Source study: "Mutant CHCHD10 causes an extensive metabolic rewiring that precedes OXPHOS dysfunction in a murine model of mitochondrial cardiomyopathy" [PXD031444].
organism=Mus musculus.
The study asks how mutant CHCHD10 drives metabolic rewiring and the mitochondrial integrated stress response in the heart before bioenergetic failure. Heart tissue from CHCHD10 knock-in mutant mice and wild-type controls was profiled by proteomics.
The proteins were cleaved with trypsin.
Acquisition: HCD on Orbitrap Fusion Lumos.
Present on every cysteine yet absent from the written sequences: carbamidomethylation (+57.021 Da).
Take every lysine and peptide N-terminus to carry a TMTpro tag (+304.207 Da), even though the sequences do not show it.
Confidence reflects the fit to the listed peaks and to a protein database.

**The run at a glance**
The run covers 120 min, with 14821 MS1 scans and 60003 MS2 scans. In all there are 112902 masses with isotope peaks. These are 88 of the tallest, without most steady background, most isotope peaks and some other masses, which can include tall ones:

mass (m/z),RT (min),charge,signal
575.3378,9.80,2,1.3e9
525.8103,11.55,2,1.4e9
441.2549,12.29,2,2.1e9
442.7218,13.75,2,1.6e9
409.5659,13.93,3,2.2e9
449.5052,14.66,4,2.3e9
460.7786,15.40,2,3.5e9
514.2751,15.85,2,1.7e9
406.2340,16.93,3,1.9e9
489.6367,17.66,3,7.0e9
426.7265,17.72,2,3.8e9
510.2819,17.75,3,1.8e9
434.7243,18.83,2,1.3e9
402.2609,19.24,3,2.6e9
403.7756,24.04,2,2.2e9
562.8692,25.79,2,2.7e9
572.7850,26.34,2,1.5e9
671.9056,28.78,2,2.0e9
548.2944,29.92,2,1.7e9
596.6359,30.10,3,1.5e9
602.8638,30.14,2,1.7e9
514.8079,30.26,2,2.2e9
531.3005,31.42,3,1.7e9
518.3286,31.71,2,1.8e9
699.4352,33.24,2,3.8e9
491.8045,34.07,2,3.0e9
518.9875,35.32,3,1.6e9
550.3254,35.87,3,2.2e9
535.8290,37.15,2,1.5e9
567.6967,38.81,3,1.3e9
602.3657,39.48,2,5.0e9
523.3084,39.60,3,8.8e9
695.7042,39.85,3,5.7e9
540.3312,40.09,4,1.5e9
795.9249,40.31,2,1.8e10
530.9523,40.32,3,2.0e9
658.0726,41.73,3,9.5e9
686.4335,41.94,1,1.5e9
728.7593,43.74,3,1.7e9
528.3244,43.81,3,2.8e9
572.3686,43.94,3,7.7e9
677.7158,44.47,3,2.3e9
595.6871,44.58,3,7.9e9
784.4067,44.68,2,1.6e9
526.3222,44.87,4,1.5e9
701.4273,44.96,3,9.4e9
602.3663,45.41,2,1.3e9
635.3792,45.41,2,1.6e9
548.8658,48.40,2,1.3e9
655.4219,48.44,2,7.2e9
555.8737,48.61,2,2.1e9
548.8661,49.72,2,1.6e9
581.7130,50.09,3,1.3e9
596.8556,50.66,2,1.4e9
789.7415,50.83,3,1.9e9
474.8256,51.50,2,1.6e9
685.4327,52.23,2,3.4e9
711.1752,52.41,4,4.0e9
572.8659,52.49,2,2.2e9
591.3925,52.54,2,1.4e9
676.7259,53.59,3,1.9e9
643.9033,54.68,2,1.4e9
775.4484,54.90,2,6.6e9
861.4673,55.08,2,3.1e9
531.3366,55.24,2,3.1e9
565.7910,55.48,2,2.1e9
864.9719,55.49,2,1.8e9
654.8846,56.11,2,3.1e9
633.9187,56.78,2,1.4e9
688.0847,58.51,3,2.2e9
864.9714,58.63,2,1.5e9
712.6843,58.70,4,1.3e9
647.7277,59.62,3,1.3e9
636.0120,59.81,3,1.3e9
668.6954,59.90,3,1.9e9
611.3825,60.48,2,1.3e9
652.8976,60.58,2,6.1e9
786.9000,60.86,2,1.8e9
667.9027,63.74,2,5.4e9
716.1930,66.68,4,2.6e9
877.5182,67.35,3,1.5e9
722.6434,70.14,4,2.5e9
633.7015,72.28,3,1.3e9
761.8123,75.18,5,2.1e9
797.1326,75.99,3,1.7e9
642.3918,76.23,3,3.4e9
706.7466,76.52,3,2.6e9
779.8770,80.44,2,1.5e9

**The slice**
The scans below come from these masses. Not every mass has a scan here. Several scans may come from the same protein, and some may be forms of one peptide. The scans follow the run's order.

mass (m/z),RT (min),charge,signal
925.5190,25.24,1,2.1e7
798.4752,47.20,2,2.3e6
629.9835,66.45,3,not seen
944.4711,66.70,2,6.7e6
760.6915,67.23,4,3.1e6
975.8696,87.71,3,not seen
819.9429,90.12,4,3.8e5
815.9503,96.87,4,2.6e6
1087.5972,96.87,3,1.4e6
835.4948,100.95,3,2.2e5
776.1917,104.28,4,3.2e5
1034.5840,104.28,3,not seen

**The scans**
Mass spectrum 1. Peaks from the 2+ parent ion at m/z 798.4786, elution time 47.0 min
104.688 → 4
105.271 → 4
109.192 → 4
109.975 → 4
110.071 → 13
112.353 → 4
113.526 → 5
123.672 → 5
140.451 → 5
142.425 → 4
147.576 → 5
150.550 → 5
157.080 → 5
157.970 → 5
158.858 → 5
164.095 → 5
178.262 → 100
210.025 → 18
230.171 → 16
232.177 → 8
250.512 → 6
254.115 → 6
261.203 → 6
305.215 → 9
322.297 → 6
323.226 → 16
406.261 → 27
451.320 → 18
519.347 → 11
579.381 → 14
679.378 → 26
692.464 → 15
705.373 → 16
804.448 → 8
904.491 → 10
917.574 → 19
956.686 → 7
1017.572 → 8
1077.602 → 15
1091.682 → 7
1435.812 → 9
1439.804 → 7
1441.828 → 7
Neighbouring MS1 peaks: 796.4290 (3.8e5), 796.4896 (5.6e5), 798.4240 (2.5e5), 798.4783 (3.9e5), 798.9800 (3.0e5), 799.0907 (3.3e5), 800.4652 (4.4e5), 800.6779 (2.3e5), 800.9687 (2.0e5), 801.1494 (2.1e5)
Sequence: TICPQLQK (confident)
Protein: D-glutamate cyclase, mitochondrial (Dglucy, Q8BH86)
Assigned peaks: {"y1": 451.320, "y2": 579.381, "y3": 692.464, "y5": 917.574, "y6": 1077.602, "b1": 406.261, "b2": 519.347, "b3": 679.378, "b5": 904.491, "b6": 1017.572, "intact tag": 305.215}

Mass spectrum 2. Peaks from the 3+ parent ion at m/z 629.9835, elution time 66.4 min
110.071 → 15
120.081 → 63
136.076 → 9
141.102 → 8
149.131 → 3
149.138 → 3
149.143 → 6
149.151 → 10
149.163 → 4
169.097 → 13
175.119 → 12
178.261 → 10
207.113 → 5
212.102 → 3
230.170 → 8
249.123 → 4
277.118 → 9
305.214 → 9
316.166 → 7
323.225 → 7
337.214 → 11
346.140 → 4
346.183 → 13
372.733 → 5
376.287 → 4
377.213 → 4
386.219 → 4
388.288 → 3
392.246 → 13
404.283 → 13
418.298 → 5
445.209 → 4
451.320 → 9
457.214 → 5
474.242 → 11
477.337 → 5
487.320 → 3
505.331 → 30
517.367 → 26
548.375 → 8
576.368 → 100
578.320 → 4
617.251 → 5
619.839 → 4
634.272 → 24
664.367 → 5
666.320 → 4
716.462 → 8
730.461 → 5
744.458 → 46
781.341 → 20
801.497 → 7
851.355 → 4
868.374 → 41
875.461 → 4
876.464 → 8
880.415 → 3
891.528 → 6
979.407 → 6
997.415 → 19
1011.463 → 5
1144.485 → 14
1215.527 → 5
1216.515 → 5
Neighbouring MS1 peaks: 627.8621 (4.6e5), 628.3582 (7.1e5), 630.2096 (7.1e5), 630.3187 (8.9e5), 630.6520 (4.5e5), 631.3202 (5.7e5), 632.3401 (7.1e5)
Sequence: SLAPAFESFCQGNR (confident)
Protein: D-glutamate cyclase, mitochondrial (Dglucy, Q8BH86)
Assigned peaks: {"y1": 175.119, "y3": 346.183, "y4": 474.242, "y5": 634.272, "y6": 781.341, "y7": 868.374, "y8": 997.415, "y9": 1144.485, "y10": 1215.527, "b1": 392.246, "b2": 505.331, "b3": 576.368, "b5": 744.458, "b6": 891.528, "y4-17": 457.214, "y5-17": 617.251, "y7-17": 851.355, "y8-18": 979.407, "b2-18": 487.320, "a2": 477.337, "a3": 548.375, "a5": 716.462, "internal-AP-28": 141.102, "internal-AP": 169.097, "internal-FE-28": 249.123, "internal-FE": 277.118, "internal-PAF": 316.166, "internal-PAFE": 445.209, "F immonium": 120.081, "intact tag": 305.214}

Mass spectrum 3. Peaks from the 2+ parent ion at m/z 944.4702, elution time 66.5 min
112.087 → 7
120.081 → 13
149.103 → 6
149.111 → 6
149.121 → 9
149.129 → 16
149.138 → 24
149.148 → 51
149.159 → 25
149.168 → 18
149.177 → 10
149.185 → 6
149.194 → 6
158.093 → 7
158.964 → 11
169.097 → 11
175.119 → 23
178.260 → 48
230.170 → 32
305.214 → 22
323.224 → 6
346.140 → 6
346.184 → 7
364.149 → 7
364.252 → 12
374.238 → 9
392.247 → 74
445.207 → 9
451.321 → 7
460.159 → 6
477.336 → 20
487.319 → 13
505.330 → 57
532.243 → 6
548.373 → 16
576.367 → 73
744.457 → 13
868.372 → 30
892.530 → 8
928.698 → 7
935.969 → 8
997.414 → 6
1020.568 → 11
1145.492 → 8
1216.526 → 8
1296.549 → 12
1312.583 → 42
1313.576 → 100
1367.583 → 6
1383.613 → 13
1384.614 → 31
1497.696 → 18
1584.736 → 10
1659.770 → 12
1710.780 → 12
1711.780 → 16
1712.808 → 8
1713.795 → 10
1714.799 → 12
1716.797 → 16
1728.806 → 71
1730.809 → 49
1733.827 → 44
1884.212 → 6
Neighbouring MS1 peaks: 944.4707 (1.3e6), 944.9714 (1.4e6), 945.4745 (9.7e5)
The same neutral mass as scan 2, at another charge and at about the same time. Shared peaks include that scan's b1, b2, b3, b5, y1, y3, y7 and y8.
Sequence: SLAPAFESFCQGNR (confident)
Protein: D-glutamate cyclase, mitochondrial (Dglucy, Q8BH86)
Assigned peaks: {"y1": 175.119, "y3": 346.184, "y7": 868.372, "y8": 997.414, "y11": 1312.583, "y12": 1383.613, "b1": 392.247, "b2": 505.330, "b3": 576.367, "b5": 744.457, "b7": 1020.568, "y1-17": 158.093, "b2-18": 487.319, "a1": 364.252, "a2": 477.336, "a3": 548.373, "internal-FES-18": 346.140, "internal-FES": 364.149, "internal-PAFE": 445.207, "internal-CQGN": 460.159, "internal-PAFES": 532.243, "R-17 immonium": 112.087, "F immonium": 120.081, "intact tag": 305.214}

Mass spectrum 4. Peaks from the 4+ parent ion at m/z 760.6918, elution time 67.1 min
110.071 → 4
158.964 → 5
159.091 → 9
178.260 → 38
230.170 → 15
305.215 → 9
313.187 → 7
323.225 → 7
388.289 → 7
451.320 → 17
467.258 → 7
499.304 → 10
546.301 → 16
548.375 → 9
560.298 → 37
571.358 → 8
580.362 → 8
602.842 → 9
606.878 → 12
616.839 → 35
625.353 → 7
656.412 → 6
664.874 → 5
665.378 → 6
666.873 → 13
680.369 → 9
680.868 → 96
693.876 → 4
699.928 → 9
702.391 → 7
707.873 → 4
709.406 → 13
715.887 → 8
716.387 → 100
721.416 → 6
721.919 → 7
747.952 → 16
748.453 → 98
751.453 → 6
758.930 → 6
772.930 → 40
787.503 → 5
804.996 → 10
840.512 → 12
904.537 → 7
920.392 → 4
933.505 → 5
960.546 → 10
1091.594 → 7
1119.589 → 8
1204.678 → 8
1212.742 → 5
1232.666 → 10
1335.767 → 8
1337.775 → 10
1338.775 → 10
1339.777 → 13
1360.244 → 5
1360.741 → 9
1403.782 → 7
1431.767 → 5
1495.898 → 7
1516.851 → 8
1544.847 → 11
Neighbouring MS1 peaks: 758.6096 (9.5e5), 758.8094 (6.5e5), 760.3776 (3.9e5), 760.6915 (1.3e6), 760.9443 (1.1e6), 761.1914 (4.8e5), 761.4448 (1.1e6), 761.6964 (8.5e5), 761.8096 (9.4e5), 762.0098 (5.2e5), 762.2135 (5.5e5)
Sequence: RAGEQSWIQALPSVAKEEK (confident)
Protein: D-glutamate cyclase, mitochondrial (Dglucy, Q8BH86)
Assigned peaks: {"y1": 451.320, "y2": 580.362, "y3": 709.406, "y4^2": 571.358, "y5": 1212.742, "y5^2": 606.878, "y6^2": 656.412, "y7^2": 699.928, "y8": 1495.898, "y8^2": 748.453, "y8^3": 499.304, "y9^2": 804.996, "y10^2": 840.512, "y11^2": 904.537, "b6": 933.505, "b6^2": 467.258, "b7": 1119.589, "b7^2": 560.298, "b8": 1232.666, "b8^2": 616.839, "b9": 1360.741, "b9^2": 680.868, "b10": 1431.767, "b10^2": 716.387, "b11": 1544.847, "b11^2": 772.930, "b10-17^2": 707.873, "a7": 1091.594, "a8": 1204.678, "a11": 1516.851, "internal-IQA": 313.187, "internal-PSVAK": 787.503, "W immonium": 159.091, "intact tag": 305.215}

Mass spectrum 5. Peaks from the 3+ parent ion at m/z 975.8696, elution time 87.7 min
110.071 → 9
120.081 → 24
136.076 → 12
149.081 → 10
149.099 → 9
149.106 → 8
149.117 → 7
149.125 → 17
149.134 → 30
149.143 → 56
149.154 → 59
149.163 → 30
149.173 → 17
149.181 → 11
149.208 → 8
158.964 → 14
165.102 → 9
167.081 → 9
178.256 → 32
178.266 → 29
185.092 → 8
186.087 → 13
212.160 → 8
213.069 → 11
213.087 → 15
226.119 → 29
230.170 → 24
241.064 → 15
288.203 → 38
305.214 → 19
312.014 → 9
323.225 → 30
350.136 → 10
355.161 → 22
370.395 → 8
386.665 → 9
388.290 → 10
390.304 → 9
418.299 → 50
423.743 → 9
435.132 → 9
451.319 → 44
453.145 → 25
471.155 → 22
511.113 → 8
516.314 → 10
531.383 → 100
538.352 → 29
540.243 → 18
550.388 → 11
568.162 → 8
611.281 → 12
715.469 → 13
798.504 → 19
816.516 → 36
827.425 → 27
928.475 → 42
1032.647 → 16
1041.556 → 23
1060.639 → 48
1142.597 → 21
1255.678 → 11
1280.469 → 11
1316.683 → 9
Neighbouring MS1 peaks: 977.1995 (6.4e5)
Sequence: IIPSTPFPQEGQALTLTCESK (confident)
Protein: Cell adhesion molecule 2 (Cadm2, Q8BLQ9)
Assigned peaks: {"y1": 451.319, "y2": 538.352, "y4": 827.425, "y5": 928.475, "y6": 1041.556, "y7": 1142.597, "b1": 418.299, "b2": 531.383, "b4": 715.469, "b5": 816.516, "b7": 1060.639, "b5-18": 798.504, "a1": 390.304, "a7": 1032.647, "internal-PQE": 355.161, "internal-PQEGQ": 540.243, "internal-PQEGQA": 611.281, "F immonium": 120.081, "intact tag": 305.214}

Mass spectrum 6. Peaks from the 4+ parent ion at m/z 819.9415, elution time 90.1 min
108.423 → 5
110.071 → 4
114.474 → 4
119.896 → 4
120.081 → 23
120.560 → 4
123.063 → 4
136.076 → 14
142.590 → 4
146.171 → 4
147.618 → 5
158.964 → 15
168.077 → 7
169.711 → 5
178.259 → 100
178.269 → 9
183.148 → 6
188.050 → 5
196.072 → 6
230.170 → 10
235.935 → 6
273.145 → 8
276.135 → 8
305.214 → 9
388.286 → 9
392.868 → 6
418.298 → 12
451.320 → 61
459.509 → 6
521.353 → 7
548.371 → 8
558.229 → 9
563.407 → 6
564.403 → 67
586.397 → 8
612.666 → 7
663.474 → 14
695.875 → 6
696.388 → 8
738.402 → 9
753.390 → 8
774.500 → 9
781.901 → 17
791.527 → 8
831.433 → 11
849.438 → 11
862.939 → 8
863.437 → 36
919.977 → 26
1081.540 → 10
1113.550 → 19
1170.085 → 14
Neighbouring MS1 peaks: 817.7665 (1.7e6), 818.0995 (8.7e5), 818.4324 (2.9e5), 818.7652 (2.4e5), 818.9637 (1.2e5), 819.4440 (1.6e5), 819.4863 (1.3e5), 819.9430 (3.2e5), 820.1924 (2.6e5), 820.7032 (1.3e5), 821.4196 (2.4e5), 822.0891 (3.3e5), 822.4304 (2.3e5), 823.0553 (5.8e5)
Sequence: IYDM(ox)DKDGYISNGELFQVLK (fairly confident)
Protein: Calcineurin subunit B type 1 (Ppp3r1, Q63810)
Assigned peaks: {"y1": 451.320, "y2": 564.403, "y3": 663.474, "y4": 791.527, "b1": 418.298, "b3": 696.388, "b6^2": 695.875, "b7^2": 753.390, "b8^2": 781.901, "b9^2": 863.437, "b10^2": 919.977, "b14^2": 1113.550, "b15^2": 1170.085, "y4-17": 774.500, "internal-FQ": 276.135, "F immonium": 120.081, "Y immonium": 136.076, "intact tag": 305.214}

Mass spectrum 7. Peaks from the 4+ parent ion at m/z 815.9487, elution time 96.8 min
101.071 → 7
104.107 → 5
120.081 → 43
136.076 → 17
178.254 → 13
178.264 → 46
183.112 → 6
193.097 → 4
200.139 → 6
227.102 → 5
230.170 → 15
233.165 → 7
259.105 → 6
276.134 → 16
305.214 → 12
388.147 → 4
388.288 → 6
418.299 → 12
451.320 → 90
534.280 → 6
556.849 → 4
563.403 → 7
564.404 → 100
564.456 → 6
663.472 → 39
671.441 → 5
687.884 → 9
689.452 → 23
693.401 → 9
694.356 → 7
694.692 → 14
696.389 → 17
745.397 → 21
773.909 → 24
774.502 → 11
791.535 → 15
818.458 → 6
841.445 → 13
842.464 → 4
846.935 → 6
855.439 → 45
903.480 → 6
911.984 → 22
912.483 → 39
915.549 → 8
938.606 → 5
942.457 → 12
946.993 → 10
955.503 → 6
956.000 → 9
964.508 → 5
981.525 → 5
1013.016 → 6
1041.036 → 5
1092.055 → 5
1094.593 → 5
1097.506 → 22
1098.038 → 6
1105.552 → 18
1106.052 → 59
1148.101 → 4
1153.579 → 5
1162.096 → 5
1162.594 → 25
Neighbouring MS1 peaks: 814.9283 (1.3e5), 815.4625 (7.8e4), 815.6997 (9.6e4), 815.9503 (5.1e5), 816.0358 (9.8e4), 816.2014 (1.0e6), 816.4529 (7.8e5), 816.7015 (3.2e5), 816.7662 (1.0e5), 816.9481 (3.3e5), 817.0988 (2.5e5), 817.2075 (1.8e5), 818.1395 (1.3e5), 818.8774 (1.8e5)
Relative to scan 6, this peptide measures about 15.97 Da lighter. Shared peaks include scan 6's b1, b3, y1, y2, y3 and y4. Shifted by that mass, divided by the ion's charge: scan 6's b6^2 to 687.884, b7^2 to 745.397, b8^2 to 773.909, b9^2 to 855.439, b10^2 to 911.984.
Sequence: IYDMDKDGYISNGELFQVLK (confident)
Protein: Calcineurin subunit B type 1 (Ppp3r1, Q63810)
Assigned peaks: {"y1": 451.320, "y2": 564.404, "y3": 663.472, "y4": 791.535, "y5": 938.606, "b1": 418.299, "b3": 696.389, "b5": 942.457, "b6^2": 687.884, "b7^2": 745.397, "b8^2": 773.909, "b9^2": 855.439, "b10^2": 911.984, "b11^2": 955.503, "b13^2": 1041.036, "b14^2": 1105.552, "b15^2": 1162.096, "y4-17": 774.502, "b9-17^2": 846.935, "b11-17^2": 946.993, "b15-17^2": 1153.579, "internal-SNG": 259.105, "internal-FQ": 276.134, "internal-SNGE": 388.147, "Q immonium": 101.071, "F immonium": 120.081, "Y immonium": 136.076, "intact tag": 305.214, "b10^2 isotope": 912.483, "b11^2 isotope": 956.000}

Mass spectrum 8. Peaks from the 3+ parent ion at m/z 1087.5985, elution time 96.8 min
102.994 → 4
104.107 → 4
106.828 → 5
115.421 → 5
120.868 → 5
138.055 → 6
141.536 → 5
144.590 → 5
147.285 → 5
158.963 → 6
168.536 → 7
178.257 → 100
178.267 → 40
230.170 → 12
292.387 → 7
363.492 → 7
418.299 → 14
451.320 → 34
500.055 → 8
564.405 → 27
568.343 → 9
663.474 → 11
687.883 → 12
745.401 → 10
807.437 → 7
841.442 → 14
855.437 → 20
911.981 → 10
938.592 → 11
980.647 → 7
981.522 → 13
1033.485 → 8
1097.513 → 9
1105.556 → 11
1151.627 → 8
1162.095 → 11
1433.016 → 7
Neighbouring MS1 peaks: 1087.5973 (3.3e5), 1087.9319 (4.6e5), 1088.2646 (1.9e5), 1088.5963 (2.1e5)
The same neutral mass as scan 7, in a different charge state and at about the same time. Recurring here: that scan's b9^2, b10^2, b14^2, b15^2, y1, y2, y3 and y5.
Sequence: IYDMDKDGYISNGELFQVLK (confident)
Protein: Calcineurin subunit B type 1 (Ppp3r1, Q63810)
Assigned peaks: {"y1": 451.320, "y2": 564.405, "y3": 663.474, "y5": 938.592, "b1": 418.299, "b6^2": 687.883, "b7^2": 745.401, "b9^2": 855.437, "b10^2": 911.981, "b14^2": 1105.556, "b15^2": 1162.095}

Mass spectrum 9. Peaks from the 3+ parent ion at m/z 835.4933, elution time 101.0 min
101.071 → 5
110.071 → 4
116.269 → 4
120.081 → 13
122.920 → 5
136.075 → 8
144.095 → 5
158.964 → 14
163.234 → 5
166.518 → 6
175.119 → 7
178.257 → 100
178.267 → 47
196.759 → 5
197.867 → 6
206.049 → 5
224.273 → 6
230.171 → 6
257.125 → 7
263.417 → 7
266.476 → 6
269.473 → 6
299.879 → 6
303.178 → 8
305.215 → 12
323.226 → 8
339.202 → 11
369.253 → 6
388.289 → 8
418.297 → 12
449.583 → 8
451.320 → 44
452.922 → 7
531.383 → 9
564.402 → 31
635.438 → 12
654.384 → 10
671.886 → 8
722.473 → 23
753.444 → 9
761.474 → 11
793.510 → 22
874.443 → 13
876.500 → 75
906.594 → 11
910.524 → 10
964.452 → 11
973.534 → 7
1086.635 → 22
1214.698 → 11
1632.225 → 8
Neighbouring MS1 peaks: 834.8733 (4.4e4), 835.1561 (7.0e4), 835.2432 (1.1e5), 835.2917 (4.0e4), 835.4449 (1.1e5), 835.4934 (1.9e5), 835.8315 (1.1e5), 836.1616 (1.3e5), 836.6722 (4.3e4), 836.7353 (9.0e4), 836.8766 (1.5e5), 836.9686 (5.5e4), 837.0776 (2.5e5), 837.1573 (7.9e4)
Sequence: ILETDPLQQGQALASALK (confident)
Protein: Guanine nucleotide-binding protein-like 3-like protein (Gnl3l, Q6PGG6)
Assigned peaks: {"y1": 451.320, "y2": 564.402, "y3": 635.438, "y4": 722.473, "y5": 793.510, "y6": 906.594, "b1": 418.297, "b2": 531.383, "b4": 761.474, "b5": 876.500, "b7": 1086.635, "b8": 1214.698, "internal-QQ": 257.125, "internal-PLQ": 339.202, "Q immonium": 101.071, "intact tag": 305.215}

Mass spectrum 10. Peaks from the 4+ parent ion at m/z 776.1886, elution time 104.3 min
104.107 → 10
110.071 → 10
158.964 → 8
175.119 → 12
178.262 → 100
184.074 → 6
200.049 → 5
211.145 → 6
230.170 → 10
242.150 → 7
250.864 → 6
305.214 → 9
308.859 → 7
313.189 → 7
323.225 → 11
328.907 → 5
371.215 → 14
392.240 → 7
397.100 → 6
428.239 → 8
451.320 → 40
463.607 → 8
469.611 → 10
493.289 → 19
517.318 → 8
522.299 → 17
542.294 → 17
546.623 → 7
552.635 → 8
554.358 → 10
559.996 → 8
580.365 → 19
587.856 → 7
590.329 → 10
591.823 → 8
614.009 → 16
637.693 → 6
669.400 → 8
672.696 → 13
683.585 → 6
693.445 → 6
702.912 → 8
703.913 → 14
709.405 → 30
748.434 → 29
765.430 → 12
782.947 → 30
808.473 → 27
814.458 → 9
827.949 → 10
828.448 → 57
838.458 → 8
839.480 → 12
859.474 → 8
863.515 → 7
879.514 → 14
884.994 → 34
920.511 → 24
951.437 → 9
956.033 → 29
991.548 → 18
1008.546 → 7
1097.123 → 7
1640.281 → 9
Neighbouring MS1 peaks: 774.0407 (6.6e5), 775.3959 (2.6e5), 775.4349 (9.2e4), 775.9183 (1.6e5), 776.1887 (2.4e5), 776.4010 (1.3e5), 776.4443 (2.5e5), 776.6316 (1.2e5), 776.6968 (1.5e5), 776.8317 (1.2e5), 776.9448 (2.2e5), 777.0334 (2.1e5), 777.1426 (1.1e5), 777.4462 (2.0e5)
Sequence: QKLEETSACLAAALQAVEEK (confident)
Protein: Caskin-1 (Caskin1, Q6P9K8)
Assigned peaks: {"y1": 451.320, "y2": 580.365, "y3": 709.405, "y4": 808.473, "y5": 879.514, "b4^2": 554.358, "b6^2": 669.400, "b8^2": 748.434, "b9^2": 828.448, "b10^2": 884.994, "b11^2": 920.511, "b12^2": 956.033, "b13^2": 991.548, "b7-18^2": 703.913, "internal-ALQ": 313.189, "intact tag": 305.214}

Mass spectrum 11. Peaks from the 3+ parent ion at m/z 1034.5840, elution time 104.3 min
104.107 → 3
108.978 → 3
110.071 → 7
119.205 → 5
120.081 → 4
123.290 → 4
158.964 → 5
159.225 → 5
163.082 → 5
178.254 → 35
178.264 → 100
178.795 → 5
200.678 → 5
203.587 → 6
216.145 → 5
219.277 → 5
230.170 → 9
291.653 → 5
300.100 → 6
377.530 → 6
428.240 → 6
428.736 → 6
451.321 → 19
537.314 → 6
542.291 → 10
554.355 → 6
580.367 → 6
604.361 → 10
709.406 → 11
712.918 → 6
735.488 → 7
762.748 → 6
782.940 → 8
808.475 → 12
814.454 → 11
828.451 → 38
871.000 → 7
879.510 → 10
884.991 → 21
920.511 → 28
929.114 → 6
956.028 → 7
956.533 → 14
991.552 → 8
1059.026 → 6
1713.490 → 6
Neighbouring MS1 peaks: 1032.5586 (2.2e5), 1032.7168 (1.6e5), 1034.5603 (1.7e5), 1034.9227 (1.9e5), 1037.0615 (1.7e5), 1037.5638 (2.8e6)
The same neutral mass as scan 10, in a different charge state and at about the same time. The peaks in common include that scan's b11^2, b12^2, b13^2, y1, y2, y3, y4 and y5.
Sequence: QKLEETSACLAAALQAVEEK (confident)
Protein: Caskin-1 (Caskin1, Q6P9K8)
Assigned peaks: {"y1": 451.321, "y2": 580.367, "y3": 709.406, "y4": 808.475, "y5": 879.510, "b4^2": 554.355, "b7^2": 712.918, "b9^2": 828.451, "b10^2": 884.991, "b11^2": 920.511, "b12^2": 956.028, "b13^2": 991.552, "b12^2 isotope": 956.533}

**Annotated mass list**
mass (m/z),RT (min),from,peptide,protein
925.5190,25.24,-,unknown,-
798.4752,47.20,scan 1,TICPQLQK,Dglucy
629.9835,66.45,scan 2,SLAPAFESFCQGNR,Dglucy
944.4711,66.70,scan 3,SLAPAFESFCQGNR,Dglucy
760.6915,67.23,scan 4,RAGEQSWIQALPSVAKEEK,Dglucy
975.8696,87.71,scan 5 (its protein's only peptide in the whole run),IIPSTPFPQEGQALTLTCESK,Cadm2 (rests on one peptide)
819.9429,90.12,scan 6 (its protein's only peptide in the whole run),IYDM(ox)DKDGYISNGELFQVLK,Ppp3r1 (rests on one peptide)
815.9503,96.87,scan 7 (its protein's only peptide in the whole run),IYDMDKDGYISNGELFQVLK,Ppp3r1 (rests on one peptide)
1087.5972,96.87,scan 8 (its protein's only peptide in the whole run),IYDMDKDGYISNGELFQVLK,Ppp3r1 (rests on one peptide)
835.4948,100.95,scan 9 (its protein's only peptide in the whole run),ILETDPLQQGQALASALK,Gnl3l (rests on one peptide)
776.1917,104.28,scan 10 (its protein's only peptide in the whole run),QKLEETSACLAAALQAVEEK,Caskin1 (rests on one peptide)
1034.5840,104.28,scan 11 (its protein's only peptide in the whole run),QKLEETSACLAAALQAVEEK,Caskin1 (rests on one peptide)

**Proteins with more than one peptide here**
- Scans 1, 2, 3 and 4: 3 peptides of D-glutamate cyclase, mitochondrial (Dglucy, Q8BH86). These scans cover residues 45-58, 84-91 and 553-571 of its 617 residues.